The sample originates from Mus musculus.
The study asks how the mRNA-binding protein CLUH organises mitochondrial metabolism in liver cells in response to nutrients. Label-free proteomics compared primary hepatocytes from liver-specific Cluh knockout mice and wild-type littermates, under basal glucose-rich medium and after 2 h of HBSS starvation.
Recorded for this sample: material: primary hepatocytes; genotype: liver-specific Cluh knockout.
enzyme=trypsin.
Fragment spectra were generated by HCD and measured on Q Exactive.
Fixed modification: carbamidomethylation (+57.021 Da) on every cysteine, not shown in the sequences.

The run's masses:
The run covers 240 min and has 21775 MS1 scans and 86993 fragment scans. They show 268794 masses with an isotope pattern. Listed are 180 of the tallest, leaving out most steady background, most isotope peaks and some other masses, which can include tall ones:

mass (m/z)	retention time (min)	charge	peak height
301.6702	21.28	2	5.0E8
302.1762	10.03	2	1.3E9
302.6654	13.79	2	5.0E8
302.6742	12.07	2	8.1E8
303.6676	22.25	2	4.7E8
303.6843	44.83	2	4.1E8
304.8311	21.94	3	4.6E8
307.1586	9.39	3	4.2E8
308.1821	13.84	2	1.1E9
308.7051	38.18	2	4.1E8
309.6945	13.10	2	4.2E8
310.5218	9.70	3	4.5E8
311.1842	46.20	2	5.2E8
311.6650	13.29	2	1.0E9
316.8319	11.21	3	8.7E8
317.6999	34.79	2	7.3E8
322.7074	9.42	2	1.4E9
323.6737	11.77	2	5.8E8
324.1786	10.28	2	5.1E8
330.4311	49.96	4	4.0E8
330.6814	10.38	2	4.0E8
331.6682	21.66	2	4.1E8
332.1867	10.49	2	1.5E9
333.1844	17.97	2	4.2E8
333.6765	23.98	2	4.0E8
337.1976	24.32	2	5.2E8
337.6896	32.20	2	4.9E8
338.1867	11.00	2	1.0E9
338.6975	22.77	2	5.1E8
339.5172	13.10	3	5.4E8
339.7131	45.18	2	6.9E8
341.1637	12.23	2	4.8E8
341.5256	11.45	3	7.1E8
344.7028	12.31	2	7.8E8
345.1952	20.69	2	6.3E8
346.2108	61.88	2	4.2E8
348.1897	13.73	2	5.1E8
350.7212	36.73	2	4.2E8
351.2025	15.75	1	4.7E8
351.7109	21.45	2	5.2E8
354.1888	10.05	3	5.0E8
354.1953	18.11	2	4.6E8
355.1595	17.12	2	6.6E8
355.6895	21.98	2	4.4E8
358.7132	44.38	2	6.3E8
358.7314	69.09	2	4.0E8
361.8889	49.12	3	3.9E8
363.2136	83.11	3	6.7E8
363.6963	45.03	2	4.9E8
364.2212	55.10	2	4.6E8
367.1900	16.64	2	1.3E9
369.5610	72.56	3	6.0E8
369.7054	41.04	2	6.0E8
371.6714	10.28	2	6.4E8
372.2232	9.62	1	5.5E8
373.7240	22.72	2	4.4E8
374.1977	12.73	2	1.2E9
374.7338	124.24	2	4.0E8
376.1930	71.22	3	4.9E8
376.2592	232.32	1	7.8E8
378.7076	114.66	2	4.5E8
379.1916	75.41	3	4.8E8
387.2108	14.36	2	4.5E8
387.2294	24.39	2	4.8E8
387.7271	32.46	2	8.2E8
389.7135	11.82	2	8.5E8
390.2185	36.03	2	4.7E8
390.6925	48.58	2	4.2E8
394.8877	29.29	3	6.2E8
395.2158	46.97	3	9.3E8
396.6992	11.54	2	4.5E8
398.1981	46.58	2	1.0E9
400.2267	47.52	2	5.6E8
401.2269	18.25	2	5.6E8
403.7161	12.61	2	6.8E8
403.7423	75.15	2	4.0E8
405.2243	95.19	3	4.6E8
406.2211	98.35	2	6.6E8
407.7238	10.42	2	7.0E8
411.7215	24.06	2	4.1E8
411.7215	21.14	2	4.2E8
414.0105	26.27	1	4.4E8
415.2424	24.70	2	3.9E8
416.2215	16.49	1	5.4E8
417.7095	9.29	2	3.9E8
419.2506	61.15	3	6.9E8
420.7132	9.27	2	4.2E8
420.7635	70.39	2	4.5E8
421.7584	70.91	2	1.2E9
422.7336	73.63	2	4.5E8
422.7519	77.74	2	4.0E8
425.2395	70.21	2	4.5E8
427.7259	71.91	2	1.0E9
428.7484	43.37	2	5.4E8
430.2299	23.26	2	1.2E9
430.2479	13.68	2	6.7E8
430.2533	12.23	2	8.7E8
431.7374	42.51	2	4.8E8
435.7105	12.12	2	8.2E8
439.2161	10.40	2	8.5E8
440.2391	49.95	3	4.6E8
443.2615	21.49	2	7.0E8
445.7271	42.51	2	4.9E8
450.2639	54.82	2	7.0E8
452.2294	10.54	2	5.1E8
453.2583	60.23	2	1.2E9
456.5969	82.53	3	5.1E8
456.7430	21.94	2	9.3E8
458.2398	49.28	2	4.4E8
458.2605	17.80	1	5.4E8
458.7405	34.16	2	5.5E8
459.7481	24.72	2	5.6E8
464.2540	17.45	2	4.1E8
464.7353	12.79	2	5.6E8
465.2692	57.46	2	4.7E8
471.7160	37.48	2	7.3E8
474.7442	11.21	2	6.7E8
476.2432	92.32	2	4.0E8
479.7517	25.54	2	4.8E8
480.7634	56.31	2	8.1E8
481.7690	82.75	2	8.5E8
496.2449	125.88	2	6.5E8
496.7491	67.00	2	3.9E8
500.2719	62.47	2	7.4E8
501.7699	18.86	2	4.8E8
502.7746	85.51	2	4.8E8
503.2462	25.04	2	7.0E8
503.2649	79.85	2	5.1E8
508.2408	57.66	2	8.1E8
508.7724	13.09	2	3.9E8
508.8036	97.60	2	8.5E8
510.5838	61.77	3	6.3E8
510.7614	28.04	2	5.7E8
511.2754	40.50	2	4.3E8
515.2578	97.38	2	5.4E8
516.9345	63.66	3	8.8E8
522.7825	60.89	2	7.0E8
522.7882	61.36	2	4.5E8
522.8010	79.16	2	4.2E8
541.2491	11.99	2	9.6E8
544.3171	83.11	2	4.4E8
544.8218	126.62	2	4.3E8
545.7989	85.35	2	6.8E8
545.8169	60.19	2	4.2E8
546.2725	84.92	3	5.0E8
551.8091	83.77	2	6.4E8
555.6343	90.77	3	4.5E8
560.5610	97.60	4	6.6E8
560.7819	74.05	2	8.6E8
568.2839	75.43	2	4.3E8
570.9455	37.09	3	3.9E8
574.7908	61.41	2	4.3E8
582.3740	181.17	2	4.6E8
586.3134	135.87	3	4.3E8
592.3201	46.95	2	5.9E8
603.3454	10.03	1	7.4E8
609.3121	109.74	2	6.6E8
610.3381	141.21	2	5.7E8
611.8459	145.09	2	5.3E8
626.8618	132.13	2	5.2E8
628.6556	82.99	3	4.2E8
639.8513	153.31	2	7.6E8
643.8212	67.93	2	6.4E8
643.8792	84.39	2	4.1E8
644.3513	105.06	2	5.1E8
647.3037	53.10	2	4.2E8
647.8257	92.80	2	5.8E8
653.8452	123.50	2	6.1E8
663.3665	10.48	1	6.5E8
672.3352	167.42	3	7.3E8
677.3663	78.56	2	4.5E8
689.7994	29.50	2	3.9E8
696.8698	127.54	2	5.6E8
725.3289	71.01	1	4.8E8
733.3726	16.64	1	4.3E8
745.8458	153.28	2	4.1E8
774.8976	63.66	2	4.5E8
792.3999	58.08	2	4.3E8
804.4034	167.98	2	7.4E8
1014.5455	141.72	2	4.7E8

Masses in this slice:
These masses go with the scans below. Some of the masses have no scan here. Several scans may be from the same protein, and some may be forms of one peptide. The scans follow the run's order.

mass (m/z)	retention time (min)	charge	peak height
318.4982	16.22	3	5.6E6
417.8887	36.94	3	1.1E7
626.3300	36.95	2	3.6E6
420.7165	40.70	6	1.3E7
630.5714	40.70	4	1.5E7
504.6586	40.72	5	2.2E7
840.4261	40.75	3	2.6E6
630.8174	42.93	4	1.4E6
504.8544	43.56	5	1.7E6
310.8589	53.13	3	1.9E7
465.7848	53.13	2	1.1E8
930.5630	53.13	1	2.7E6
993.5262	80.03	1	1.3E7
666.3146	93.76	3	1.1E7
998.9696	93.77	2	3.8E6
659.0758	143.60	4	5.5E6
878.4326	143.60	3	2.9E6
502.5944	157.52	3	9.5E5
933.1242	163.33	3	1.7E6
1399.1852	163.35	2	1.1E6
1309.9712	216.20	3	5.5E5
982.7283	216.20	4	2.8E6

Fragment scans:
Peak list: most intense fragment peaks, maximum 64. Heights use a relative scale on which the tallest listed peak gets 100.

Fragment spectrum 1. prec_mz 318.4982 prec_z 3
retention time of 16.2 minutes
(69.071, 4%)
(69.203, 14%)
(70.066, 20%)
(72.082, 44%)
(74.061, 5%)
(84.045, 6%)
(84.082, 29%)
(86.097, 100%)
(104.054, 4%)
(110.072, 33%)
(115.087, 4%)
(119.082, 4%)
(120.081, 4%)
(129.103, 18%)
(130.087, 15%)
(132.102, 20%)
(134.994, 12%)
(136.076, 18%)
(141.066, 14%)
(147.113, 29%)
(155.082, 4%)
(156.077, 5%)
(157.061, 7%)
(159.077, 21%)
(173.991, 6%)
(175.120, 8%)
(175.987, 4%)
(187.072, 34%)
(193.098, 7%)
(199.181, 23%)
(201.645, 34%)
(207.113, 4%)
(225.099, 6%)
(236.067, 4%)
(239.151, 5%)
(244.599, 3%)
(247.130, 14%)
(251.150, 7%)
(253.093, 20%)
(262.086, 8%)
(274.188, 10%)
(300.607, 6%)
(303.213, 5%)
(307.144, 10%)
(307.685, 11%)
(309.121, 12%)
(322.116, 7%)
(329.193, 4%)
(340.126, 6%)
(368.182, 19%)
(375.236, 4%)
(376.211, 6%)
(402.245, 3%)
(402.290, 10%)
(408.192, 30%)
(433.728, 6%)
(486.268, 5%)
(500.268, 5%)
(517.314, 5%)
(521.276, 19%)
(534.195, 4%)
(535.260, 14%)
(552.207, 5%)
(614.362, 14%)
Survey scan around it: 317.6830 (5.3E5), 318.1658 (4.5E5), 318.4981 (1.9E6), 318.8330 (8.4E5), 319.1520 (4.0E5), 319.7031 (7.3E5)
Labelled peaks: 72.082 is immonium V | 201.645 is y3^2+ | 110.072 is immonium H | 84.082 is immonium K-NH3 | 147.113 is y1 | 70.066 is immonium P | 129.103 is y1-H2O | 130.087 is y1-NH3 | 614.362 is y5 | 307.685 is y5^2+ | 402.290 is y3 | 322.116 is b3-H2O | 376.211 is y6^2+ | 340.126 is b3 | 433.728 is y7^2+ | 552.207 is b5 | 74.061 is y1^2+ | 303.213 is y2 | 517.314 is y4 | 534.195 is b5-H2O
First choice: SDHPDVRK
ID confidence: 99%

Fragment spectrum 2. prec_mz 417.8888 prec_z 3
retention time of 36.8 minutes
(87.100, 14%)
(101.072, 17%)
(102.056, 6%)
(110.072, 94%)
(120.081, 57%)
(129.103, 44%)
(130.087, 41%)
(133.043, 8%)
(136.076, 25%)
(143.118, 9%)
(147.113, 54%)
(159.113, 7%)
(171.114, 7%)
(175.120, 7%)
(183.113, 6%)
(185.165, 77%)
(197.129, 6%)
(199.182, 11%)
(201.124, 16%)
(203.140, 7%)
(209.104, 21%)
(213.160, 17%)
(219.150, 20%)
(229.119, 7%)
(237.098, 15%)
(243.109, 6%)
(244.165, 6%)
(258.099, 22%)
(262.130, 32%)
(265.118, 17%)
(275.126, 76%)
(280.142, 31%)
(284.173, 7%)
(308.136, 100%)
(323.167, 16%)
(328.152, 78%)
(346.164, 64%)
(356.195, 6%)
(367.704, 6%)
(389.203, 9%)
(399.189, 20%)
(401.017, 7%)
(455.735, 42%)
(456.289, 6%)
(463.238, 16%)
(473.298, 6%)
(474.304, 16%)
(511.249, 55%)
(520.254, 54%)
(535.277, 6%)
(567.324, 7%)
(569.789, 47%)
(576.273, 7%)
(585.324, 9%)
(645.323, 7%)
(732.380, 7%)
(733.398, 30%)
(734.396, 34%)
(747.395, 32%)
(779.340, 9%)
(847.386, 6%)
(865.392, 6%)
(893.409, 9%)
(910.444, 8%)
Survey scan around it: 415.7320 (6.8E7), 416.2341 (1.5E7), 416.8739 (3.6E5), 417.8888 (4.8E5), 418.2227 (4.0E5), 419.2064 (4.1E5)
Labelled peaks: 185.165 is a2 | 511.249 is y8-H2O^2+ | 520.254 is y8^2+ | 147.113 is y1 | 569.789 is y9^2+ | 129.103 is y1-H2O | 455.735 is y7^2+ | 130.087 is y1-NH3 | 747.395 is y6 | 136.076 is immonium Y | 101.072 is immonium Q | 213.160 is b2 | 133.043 is immonium C(cam) | 102.056 is immonium E
First choice: LVEYCQRGVK
ID confidence: 99%

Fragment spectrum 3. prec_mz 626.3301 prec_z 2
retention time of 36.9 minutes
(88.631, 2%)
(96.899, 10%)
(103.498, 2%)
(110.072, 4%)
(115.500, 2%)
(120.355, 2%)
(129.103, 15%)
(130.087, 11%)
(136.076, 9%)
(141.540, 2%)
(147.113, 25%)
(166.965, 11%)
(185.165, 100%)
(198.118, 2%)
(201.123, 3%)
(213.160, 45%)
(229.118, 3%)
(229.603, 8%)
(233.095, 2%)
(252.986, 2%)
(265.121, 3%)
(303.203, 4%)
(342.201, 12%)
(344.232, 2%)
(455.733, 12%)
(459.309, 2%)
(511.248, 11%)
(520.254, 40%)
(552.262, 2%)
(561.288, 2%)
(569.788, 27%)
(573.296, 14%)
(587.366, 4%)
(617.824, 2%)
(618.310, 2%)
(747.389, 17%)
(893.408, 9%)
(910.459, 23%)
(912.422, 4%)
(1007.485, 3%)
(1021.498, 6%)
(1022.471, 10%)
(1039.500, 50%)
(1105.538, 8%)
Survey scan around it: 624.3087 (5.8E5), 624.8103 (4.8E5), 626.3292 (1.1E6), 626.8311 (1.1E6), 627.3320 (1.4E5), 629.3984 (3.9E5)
The same neutral mass as scan 2, at another charge and at about the same time. Shared peaks include that scan's b2, y1, y6, y7^2+, y8^2+ and y9^2+.
Labelled peaks: 185.165 is a2 | 1039.500 is y8 | 213.160 is b2 | 520.254 is y8^2+ | 569.788 is y9^2+ | 147.113 is y1 | 910.459 is y7 | 747.389 is y6 | 129.103 is y1-H2O | 342.201 is b3 | 455.733 is y7^2+ | 130.087 is y1-NH3 | 511.248 is y8-H2O^2+ | 1022.471 is y8-NH3 | 136.076 is immonium Y | 1105.538 is b9 | 1021.498 is y8-H2O | 303.203 is y3 | 587.366 is y5 | 229.118 is internal-VE | 201.123 is internal-VE-CO | 617.824 is p-NH3^2+ | 459.309 is y4
First choice: LVEYCQRGVK
ID confidence: 99%

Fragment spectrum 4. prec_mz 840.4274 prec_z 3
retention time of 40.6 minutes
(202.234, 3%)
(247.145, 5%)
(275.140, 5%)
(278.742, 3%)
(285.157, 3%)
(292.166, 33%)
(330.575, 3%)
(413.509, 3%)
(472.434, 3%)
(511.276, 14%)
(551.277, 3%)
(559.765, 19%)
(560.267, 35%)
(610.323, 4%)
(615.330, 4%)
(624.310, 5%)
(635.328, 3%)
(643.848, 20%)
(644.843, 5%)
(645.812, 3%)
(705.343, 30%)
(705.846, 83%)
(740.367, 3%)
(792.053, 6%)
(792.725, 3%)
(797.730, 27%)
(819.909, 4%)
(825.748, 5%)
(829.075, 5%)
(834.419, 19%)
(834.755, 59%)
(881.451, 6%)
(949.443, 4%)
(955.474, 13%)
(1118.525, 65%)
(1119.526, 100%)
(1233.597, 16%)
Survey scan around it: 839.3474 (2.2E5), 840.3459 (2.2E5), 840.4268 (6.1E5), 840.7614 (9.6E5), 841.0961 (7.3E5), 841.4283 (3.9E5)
Labelled peaks: 834.755 is p-NH3^3+ | 643.848 is y11^2+ | 834.419 is p-H2O^3+ | 1233.597 is b11 | 955.474 is y16^2+ | 881.451 is b8 | 615.330 is y10^2+ | 819.909 is y14^2+ | 610.323 is b6 | 645.812 is b12^2+ | 635.328 is y11-NH3^2+ | 285.157 is b3
First choice: IGNPLDRDTNHGPQNHEAHLRK
ID confidence: 60%
Could also be: something else (40%)

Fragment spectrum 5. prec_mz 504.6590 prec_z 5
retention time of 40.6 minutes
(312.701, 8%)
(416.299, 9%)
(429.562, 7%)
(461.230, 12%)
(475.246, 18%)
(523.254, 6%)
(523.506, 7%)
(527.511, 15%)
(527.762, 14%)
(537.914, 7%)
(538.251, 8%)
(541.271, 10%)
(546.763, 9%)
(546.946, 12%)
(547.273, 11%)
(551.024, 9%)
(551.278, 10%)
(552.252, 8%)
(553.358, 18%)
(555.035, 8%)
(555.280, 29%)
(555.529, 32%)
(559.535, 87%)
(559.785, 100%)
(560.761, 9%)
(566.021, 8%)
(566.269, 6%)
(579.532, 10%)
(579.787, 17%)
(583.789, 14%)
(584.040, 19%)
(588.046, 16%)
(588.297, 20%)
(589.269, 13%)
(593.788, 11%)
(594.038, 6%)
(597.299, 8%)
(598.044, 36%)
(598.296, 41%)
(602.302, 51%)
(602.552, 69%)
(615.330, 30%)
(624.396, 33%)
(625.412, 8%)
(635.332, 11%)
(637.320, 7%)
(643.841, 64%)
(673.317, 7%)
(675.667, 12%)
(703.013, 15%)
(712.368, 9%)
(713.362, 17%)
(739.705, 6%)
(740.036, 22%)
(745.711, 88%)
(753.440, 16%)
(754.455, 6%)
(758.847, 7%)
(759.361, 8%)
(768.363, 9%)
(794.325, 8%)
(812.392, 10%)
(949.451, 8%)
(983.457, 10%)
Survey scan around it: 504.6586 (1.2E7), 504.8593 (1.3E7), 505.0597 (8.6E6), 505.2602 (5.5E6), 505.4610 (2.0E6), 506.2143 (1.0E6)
Labelled peaks: 745.711 is y19^3+ | 643.841 is y11^2+ | 624.396 is y5 | 615.330 is y10^2+ | 553.358 is y4 | 475.246 is y12^3+ | 713.362 is y18^3+ | 753.440 is y6 | 675.667 is y17^3+ | 546.946 is y14^3+ | 635.332 is y11-NH3^2+ | 712.368 is y12^2+ | 416.299 is y3 | 312.701 is y5^2+ | 597.299 is internal-PLDRD | 429.562 is y11^3+ | 637.320 is y16^3+
First choice: IGNPLDRDTNHGPQNHEAHLRK
ID confidence: 99%

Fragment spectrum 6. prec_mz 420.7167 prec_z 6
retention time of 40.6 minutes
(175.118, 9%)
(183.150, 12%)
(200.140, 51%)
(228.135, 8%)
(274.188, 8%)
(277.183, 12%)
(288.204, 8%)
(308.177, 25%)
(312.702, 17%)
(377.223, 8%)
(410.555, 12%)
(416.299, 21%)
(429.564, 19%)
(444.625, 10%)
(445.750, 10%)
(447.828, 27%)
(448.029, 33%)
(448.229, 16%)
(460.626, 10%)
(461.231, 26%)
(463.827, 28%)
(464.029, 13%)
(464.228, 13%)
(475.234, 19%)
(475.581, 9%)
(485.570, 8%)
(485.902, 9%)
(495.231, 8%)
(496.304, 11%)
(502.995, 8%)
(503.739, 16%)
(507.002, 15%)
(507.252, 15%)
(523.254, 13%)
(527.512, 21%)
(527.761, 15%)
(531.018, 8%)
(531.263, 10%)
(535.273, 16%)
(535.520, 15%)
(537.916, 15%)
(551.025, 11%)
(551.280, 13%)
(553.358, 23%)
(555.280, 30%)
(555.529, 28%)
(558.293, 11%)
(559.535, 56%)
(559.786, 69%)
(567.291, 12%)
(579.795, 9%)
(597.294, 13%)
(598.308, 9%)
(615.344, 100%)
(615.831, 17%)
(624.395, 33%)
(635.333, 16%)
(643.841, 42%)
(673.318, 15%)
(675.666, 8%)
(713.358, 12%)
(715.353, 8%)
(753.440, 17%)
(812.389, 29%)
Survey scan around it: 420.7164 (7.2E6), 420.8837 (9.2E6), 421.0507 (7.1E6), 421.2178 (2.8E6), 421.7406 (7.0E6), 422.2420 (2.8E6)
Same neutral mass as scan 5, in a different charge state and at about the same time. Recurring here: scan 5's y4, y5, y5^2+, y6, y11^2+, y11^3+, y17^3+ and y18^3+.
Labelled peaks: 200.140 is y3-NH3^2+ | 643.841 is y11^2+ | 624.395 is y5 | 553.358 is y4 | 416.299 is y3 | 429.564 is y11^3+ | 312.702 is y5^2+ | 753.440 is y6 | 635.333 is y11-NH3^2+ | 277.183 is y4^2+ | 410.555 is y10^3+ | 713.358 is y18^3+ | 558.293 is y9-NH3^2+ | 445.750 is y7^2+ | 377.223 is y6^2+ | 675.666 is y17^3+
First choice: IGNPLDRDTNHGPQNHEAHLRK
ID confidence: 90%

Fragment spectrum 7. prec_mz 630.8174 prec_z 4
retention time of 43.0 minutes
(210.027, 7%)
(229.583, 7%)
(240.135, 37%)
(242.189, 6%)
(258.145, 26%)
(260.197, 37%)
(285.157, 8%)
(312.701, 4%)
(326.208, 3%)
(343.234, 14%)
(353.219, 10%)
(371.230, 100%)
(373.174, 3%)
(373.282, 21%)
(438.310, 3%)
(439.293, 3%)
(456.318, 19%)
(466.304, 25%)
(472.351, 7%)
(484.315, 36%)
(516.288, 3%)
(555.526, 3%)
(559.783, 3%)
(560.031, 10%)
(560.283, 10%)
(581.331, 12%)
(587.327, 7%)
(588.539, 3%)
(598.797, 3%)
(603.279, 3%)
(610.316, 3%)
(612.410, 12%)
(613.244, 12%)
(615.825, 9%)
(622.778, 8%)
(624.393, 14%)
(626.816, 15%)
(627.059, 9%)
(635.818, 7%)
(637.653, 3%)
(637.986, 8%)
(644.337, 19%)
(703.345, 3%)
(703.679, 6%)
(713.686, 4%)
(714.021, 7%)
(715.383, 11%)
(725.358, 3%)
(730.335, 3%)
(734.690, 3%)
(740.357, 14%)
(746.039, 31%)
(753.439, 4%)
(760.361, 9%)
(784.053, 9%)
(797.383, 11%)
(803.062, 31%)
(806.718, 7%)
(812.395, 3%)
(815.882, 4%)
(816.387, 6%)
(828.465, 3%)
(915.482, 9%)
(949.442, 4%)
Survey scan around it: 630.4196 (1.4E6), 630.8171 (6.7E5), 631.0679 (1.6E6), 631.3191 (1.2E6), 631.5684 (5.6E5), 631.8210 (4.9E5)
Labelled peaks: 746.039 is y19^3+ | 803.062 is y21^3+ | 644.337 is y11^2+ | 624.393 is y5 | 784.053 is y20^3+ | 615.825 is y10^2+ | 637.986 is y16^3+ iso1 | 285.157 is b3 | 714.021 is y18^3+ iso1 | 635.818 is y11-NH3^2+ | 816.387 is b15^2+ iso1 | 753.439 is y6 | 815.882 is b15^2+ | 713.686 is y18^3+ | 312.701 is y5^2+ | 637.653 is y16^3+ | 559.783 is y19^4+ | 610.316 is b6
First choice: IGNPLDRDTNHGPQ[+0.9840]NHEAHLRK
ID confidence: 50%
Could also be: IGNPLDRDTNHGPQN[+0.9840]HEAHLRK (40%); something else (10%)

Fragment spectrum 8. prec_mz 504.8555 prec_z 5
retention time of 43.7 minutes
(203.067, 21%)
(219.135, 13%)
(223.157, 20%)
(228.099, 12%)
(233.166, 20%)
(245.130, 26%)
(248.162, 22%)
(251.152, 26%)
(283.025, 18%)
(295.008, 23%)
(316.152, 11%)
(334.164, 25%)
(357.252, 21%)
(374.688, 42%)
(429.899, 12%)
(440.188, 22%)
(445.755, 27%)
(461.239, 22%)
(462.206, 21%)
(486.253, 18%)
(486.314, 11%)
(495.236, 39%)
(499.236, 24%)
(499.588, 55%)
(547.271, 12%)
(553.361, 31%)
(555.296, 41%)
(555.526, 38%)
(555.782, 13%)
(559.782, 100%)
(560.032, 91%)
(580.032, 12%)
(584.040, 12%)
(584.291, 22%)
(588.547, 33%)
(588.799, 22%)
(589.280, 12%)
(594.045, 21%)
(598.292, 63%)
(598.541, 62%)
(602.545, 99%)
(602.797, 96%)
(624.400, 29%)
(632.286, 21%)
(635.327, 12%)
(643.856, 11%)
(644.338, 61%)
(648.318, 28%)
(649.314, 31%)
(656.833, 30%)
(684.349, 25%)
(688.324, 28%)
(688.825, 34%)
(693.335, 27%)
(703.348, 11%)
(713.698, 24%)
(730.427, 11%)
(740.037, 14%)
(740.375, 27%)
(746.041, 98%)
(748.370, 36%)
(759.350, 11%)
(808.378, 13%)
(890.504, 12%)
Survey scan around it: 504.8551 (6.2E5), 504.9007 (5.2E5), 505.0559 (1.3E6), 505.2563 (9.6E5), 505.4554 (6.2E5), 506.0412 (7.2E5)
Labelled peaks: 746.041 is y19^3+ | 644.338 is y11^2+ | 553.361 is y4 | 624.400 is y5 | 445.755 is y7^2+ | 713.698 is y18^3+ | 429.899 is y11^3+ | 635.327 is y11-H2O^2+ | 890.504 is y7
First choice: IGNPLDRDTNHGPQN[+0.9840]HEAHLRK
ID confidence: 40%
Could also be: IGNPLDRDTNHGPQ[+0.9840]NHEAHLRK (35%); something else (25%)

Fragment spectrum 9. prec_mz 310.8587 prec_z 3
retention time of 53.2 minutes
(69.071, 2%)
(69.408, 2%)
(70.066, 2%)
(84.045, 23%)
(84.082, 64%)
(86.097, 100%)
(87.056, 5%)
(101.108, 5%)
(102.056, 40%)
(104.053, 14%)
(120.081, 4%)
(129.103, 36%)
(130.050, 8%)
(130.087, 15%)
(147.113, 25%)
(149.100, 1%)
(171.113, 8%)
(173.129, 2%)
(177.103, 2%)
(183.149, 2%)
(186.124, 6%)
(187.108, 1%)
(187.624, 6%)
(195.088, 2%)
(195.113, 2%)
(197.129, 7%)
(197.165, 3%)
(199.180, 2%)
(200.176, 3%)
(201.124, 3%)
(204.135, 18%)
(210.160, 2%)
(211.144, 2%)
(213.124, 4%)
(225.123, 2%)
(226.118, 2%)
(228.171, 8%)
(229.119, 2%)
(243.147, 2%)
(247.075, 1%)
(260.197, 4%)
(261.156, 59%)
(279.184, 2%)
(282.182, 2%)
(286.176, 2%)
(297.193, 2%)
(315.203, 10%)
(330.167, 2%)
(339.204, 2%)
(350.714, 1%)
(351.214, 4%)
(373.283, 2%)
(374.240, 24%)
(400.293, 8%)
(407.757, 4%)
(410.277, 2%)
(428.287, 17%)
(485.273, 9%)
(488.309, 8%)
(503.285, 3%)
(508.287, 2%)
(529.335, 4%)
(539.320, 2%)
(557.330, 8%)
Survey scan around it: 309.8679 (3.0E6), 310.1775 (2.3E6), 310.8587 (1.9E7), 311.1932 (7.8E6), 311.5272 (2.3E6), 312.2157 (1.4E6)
Labelled peaks: 86.097 is immonium L/I | 84.082 is immonium K-NH3 | 261.156 is y3 | 102.056 is immonium E | 129.103 is y1-H2O | 147.113 is y1 | 374.240 is y4 | 84.045 is immonium E-H2O | 204.135 is y2 | 428.287 is b4 | 130.087 is y1-NH3 | 315.203 is b3 | 485.273 is y5-H2O | 400.293 is a4 | 228.171 is b2 | 171.113 is internal-LG | 557.330 is b5 | 186.124 is y2-H2O | 187.624 is y4^2+ | 101.108 is a1 | 529.335 is a5 | 200.176 is a2 | 201.124 is internal-SL | 503.285 is y5 | 173.129 is internal-SL-CO | 210.160 is b2-H2O | 539.320 is b5-H2O | 297.193 is b3-H2O | 330.167 is internal-SLE | 211.144 is b2-NH3 | 243.147 is y3-H2O | 410.277 is b4-H2O | 149.100 is b3-H2O^2+ | 187.108 is y2-NH3
First choice: KVSLELGGK
ID confidence: 99%

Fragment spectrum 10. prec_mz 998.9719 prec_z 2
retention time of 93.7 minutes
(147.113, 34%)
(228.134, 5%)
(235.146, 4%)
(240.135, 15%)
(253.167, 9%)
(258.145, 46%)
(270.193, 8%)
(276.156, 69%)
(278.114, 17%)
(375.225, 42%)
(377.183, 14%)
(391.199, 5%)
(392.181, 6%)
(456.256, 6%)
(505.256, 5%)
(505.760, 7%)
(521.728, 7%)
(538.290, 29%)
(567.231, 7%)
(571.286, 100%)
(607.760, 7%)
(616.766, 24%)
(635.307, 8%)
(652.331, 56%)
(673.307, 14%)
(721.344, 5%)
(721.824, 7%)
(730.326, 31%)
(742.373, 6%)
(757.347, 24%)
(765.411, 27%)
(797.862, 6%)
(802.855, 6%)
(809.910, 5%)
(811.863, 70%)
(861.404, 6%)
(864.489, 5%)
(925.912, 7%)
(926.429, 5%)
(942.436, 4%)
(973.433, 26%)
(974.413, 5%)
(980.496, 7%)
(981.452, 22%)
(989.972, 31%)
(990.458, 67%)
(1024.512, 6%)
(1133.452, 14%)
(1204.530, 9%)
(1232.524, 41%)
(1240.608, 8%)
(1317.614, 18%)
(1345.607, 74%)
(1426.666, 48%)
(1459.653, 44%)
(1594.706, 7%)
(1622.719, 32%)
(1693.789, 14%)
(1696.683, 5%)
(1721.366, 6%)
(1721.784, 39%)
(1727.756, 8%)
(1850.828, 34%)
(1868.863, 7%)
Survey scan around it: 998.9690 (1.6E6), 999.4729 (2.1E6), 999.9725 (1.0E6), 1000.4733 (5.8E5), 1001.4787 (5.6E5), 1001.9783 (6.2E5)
Labelled peaks: 571.286 is b5 | 1345.607 is b12 | 811.863 is b14^2+ | 276.156 is y2 | 990.458 is p-NH3^2+ | 652.331 is y5 | 1426.666 is y12 | 258.145 is y2-H2O | 1459.653 is b13 | 375.225 is y3 | 1232.524 is b11 | 1721.784 is b15 | 147.113 is y1 | 1850.828 is b16 | 1622.719 is b14 | 730.326 is b13^2+ | 989.972 is p-H2O^2+ | 538.290 is y4 | 765.411 is y6 | 973.433 is b9 | 616.766 is b11^2+ | 757.347 is b7 | 1317.614 is a12 | 278.114 is internal-NY | 673.307 is b12^2+ | 1693.789 is a15 | 377.183 is internal-NYV | 1133.452 is b10 | 253.167 is b2-NH3 | 1204.530 is a11 | 1727.756 is y15 | 270.193 is b2 | 635.307 is y5-NH3 | 721.824 is b13-NH3^2+ | 567.231 is b10^2+ | 925.912 is b16^2+ | 607.760 is b11-H2O^2+ | 802.855 is b14-H2O^2+ | 861.404 is b15^2+ | 456.256 is b4 | 1024.512 is y8 | 392.181 is internal-YVE | 391.199 is internal-INY | 228.134 is internal-IN | 864.489 is y7 | 942.436 is y16^2+
First choice: LRGEDGESECVINYVEK
ID confidence: 99%

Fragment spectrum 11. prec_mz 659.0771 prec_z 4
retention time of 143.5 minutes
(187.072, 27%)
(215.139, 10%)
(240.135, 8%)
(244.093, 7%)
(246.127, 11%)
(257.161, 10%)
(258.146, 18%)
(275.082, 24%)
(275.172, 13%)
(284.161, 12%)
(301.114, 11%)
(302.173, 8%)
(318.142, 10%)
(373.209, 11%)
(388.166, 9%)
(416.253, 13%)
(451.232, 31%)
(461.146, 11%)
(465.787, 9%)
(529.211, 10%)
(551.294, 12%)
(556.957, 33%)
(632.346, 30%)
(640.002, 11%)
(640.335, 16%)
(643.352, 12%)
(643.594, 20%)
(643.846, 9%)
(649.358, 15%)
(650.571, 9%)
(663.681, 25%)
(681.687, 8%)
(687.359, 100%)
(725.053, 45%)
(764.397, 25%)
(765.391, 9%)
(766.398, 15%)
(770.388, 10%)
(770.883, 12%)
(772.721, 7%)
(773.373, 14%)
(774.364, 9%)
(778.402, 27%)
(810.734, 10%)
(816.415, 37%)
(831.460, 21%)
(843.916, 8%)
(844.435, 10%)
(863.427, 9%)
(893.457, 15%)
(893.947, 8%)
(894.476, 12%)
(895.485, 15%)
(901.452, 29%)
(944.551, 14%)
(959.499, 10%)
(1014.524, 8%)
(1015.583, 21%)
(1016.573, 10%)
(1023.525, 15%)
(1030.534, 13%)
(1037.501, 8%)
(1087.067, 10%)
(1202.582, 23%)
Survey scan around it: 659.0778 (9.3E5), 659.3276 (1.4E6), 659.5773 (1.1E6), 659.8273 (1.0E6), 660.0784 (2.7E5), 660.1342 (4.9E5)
Labelled peaks: 687.359 is y18^3+ | 725.053 is y19^3+ | 816.415 is y21^3+ | 451.232 is y7^2+ | 632.346 is y5-NH3 | 901.452 is y7 | 778.402 is y20^3+ | 187.072 is b2 | 663.681 is y17^3+ | 764.397 is y6 | 275.082 is internal-NC | 258.146 is y2-NH3 | 640.335 is y16^3+ iso1 | 1030.534 is y18^2+ | 275.172 is y2 | 551.294 is y9^2+ | 301.114 is b3 | 461.146 is b4 | 640.002 is y16^3+ | 1087.067 is y19^2+ | 257.161 is y2-H2O | 959.499 is y16^2+ | 388.166 is internal-NCI | 244.093 is internal-EN
First choice: GENCIAAGRLFVEDSIHDQFVQK
ID confidence: 99%

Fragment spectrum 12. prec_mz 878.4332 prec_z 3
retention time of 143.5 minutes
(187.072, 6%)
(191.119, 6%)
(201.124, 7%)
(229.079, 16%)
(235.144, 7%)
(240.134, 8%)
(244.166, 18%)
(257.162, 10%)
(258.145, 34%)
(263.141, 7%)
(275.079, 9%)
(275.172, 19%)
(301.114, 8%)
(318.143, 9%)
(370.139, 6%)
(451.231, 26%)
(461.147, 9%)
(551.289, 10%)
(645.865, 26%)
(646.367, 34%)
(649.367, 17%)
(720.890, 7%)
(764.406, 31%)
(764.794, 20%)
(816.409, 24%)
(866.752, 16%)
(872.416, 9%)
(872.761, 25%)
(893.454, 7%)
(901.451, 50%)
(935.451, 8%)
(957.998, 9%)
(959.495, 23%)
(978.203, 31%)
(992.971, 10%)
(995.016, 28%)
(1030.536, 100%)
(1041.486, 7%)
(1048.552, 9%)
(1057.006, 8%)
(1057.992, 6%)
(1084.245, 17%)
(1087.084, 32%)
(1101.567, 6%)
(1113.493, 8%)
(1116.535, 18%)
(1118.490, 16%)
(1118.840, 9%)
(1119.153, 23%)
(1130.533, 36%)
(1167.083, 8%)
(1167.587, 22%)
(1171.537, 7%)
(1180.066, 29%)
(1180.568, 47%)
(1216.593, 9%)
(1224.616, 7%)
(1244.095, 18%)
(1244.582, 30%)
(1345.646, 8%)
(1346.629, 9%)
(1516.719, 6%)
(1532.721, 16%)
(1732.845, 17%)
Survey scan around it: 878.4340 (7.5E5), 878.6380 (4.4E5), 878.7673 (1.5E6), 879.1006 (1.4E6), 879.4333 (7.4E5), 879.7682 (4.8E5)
Same neutral mass as scan 11, at another charge and at about the same time. Shared peaks include that scan's y6, y7, y7^2+, y9^2+, y16^2+, y18^2+, y19^2+ and y21^3+.
Labelled peaks: 1030.536 is y18^2+ | 901.451 is y7 | 1180.568 is b21^2+ iso1 | 1130.533 is b20^2+ | 258.145 is y2-NH3 | 1087.084 is y19^2+ | 764.406 is y6 | 1180.066 is b21^2+ | 995.016 is y17^2+ | 451.231 is y7^2+ | 872.761 is p-NH3^3+ | 816.409 is y21^3+ | 959.495 is y16^2+ | 275.172 is y2 | 1244.095 is b22^2+ | 1732.845 is b16 | 649.367 is y5 | 1532.721 is b14 | 992.971 is b18^2+ | 257.162 is y2-H2O | 551.289 is y9^2+ | 275.079 is internal-NC | 461.147 is b4 | 1216.593 is y10 | 935.451 is b17^2+ | 1057.006 is b19^2+ | 1167.083 is y20^2+ | 1345.646 is y11 | 301.114 is b3 | 1171.537 is b21-NH3^2+ | 201.124 is internal-SI | 1101.567 is y9 | 187.072 is b2
First choice: GENCIAAGRLFVEDSIHDQFVQK
ID confidence: 99%

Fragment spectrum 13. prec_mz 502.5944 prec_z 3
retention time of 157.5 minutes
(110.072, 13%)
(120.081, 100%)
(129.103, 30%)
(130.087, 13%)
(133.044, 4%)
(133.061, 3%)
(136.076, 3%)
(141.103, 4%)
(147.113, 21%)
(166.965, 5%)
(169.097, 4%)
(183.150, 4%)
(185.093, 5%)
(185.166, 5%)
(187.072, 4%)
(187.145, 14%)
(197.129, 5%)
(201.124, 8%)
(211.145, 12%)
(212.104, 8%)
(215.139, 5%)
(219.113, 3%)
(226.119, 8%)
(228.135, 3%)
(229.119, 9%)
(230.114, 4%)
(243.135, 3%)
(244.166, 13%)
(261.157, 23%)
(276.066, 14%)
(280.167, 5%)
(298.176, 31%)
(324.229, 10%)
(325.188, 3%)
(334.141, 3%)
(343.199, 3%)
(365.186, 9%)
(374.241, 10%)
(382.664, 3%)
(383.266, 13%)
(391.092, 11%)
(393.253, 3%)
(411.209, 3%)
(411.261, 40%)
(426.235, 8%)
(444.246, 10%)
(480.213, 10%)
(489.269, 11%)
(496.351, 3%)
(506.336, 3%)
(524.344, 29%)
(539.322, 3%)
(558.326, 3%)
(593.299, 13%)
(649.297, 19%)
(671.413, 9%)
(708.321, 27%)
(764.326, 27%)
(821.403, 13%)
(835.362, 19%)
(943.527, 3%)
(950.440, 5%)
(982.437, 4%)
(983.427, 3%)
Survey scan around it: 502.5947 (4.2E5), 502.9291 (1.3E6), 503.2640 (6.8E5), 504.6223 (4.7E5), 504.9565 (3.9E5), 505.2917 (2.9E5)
Labelled peaks: 120.081 is immonium F | 411.261 is b4 | 298.176 is b3 | 129.103 is y1-H2O | 524.344 is b5 | 764.326 is y6 | 261.157 is y2 | 147.113 is y1 | 835.362 is y7 | 649.297 is y5 | 276.066 is internal-DC | 383.266 is a4 | 130.087 is y1-NH3 | 211.145 is internal-PL | 391.092 is internal-DCD | 489.269 is y4 | 324.229 is internal-PLI | 374.241 is y3 | 229.119 is internal-DL | 671.413 is b6 | 201.124 is internal-DL-CO | 280.167 is b3-H2O | 185.093 is b2 | 982.437 is y8 | 187.072 is internal-AD | 183.150 is internal-PL-CO | 133.044 is immonium C(cam) | 506.336 is b5-H2O | 496.351 is a5 | 382.664 is y6^2+ | 228.135 is internal-LN | 219.113 is internal-FA | 393.253 is b4-H2O | 334.141 is internal-FAD
First choice: SPLIIFADCDLNK
ID confidence: 99%
Apparently also in the isolation window: TLQTLEIDLDSMK, 3+, precursor 502.93. Ions: 215.139 is b2 | 343.199 is b3 | 365.186 is y3 | 444.246 is b4 | 480.213 is y4 | 593.299 is y5 | 708.321 is y6 | 821.403 is y7

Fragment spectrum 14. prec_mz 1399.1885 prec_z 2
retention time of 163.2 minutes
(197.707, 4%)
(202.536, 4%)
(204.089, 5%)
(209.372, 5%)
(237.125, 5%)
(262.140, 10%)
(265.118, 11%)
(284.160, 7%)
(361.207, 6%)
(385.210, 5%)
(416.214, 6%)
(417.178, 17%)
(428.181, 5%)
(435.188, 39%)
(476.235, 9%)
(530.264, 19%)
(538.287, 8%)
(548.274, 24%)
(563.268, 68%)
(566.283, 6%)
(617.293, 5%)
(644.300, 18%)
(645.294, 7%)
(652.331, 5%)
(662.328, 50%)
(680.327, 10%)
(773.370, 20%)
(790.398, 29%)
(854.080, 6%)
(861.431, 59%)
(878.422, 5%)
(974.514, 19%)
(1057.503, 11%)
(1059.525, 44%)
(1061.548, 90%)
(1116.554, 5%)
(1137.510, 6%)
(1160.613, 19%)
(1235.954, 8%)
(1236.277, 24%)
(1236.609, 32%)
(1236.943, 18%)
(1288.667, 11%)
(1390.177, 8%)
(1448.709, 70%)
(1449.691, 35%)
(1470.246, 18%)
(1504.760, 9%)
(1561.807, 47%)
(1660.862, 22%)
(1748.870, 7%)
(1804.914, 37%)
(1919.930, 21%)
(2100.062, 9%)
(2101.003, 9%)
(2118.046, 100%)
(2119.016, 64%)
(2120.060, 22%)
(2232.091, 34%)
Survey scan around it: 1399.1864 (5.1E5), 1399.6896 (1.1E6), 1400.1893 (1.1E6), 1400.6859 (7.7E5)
Labelled peaks: 2118.046 is y20 | 1061.548 is y10 | 1448.709 is y13 | 563.268 is y5 | 2119.016 is b20-NH3 | 861.431 is y8 | 662.328 is y6 | 1561.807 is y14 | 1059.525 is y20^2+ | 435.188 is b4-H2O | 1804.914 is y17 | 2232.091 is y21 | 790.398 is y7 | 548.274 is b5-H2O | 1660.862 is y15 | 1919.930 is y18 | 773.370 is y7-NH3 | 1160.613 is y11 | 974.514 is y9 | 265.118 is b2 | 1288.667 is y12 | 680.327 is b6 | 262.140 is y2 | 2101.003 is y20-NH3 | 476.235 is y4 | 538.287 is a5 | 1390.177 is p-H2O^2+ | 361.207 is y3 | 566.283 is b5 | 1137.510 is b11 | 416.214 is internal-STIN | 1116.554 is y21^2+ | 878.422 is b8 | 652.331 is a6 | 237.125 is a2 | 428.181 is internal-NPTD
First choice: TYSTINPTDGSVICQVSLAQVSDVDK
ID confidence: 99%

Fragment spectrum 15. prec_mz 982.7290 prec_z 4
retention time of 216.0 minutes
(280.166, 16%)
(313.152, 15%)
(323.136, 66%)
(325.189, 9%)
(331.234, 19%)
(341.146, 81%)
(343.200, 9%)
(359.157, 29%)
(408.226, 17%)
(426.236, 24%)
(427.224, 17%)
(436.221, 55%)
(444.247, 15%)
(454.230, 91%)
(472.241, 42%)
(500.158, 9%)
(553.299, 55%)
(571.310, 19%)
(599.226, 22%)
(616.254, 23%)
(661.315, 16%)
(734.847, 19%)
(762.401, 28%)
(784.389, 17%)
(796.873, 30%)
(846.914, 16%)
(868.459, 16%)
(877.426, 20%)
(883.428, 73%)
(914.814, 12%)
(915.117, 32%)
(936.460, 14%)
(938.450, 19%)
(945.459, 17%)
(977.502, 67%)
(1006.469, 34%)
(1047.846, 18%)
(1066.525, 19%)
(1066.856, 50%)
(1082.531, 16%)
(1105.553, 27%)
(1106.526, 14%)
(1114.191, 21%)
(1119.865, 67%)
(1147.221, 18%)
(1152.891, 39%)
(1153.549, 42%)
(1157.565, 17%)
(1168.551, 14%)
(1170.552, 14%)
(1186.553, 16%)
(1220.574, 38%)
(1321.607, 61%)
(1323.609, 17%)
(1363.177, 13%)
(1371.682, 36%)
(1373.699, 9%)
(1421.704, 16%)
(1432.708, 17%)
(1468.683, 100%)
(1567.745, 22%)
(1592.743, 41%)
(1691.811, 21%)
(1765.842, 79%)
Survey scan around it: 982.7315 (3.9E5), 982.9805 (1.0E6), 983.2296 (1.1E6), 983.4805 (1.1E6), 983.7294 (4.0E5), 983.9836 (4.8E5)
Labelled peaks: 1468.683 is y12 | 454.230 is b5-H2O | 341.146 is b4-H2O | 1765.842 is y15 | 883.428 is y15^2+ | 1119.865 is y29^3+ | 1321.607 is y11 | 553.299 is b6-H2O | 1066.856 is y28^3+ iso1 | 472.241 is b5 | 1152.891 is y30^3+ | 1220.574 is y10 | 1371.682 is y23^2+ | 1006.469 is y8 | 359.157 is b4 | 762.401 is y6 | 1105.553 is y9 | 426.236 is internal-QPTV | 1567.745 is y13 | 877.426 is y7 | 938.450 is y16-H2O^2+ | 1066.525 is y28^3+ | 571.310 is b6 | 734.847 is y12^2+ | 331.234 is y3 | 784.389 is y13^2+ | 1186.553 is b12 | 1421.704 is b14-H2O | 661.315 is y11^2+ | 444.247 is a5 | 1168.551 is b12-H2O | 1363.177 is y23-NH3^2+ | 325.189 is internal-QVP | 343.200 is internal-GATL
First choice: EGATLVCGGNQVPRPGFFFQPTVFTDVEDHMYIAK
ID confidence: 90%

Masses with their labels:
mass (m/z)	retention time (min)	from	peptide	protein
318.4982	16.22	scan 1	SDHPDVRK	Aldh1l1
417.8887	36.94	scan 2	LVEYCQRGVK	Aldh1l1
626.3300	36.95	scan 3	LVEYCQRGVK	Aldh1l1
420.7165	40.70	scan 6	IGNPLDRDTNHGPQNHEAHLRK	Aldh1l1
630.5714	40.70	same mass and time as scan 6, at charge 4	IGNPLDRDTNHGPQNHEAHLRK	Aldh1l1
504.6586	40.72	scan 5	IGNPLDRDTNHGPQNHEAHLRK	Aldh1l1
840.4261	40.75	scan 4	IGNPLDRDTNHGPQNHEAHLRK (uncertain)	Aldh1l1, if the peptide is right
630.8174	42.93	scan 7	IGNPLDRDTNHGPQ[+0.9840]NHEAHLRK (site uncertain)	Aldh1l1
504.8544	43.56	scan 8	IGNPLDRDTNHGPQN[+0.9840]HEAHLRK (only a guess)	Aldh1l1, if the peptide is right
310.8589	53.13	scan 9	KVSLELGGK	Aldh1l1 (or a close relative)
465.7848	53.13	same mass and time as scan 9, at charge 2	KVSLELGGK	Aldh1l1 (or a close relative)
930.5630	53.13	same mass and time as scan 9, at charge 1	KVSLELGGK	Aldh1l1 (or a close relative)
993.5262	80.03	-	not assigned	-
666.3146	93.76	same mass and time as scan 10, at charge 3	LRGEDGESECVINYVEK	Aldh1l1
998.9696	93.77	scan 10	LRGEDGESECVINYVEK	Aldh1l1
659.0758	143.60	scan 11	GENCIAAGRLFVEDSIHDQFVQK	Aldh1l1
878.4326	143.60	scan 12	GENCIAAGRLFVEDSIHDQFVQK	Aldh1l1
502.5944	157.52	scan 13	SPLIIFADCDLNK	Aldh1l1
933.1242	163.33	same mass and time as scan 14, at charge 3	TYSTINPTDGSVICQVSLAQVSDVDK	Aldh1l1
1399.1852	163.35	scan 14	TYSTINPTDGSVICQVSLAQVSDVDK	Aldh1l1
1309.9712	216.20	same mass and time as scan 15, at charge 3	EGATLVCGGNQVPRPGFFFQPTVFTDVEDHMYIAK	Aldh1l1
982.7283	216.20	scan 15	EGATLVCGGNQVPRPGFFFQPTVFTDVEDHMYIAK	Aldh1l1

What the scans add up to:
- Scans 1, 2, 3, 5, 6, 7, 9, 10, 11, 12, 13, 14 and 15: 9 peptides of Cytosolic 10-formyltetrahydrofolate dehydrogenase (Aldh1l1, Q8R0Y6). These scans cover residues 395-411, 438-463, 638-645, 669-690, 704-726 and 736-802 of its 902 residues. 1 of the peptides could also come from a close relative. Scans 4 and 8 may belong here too.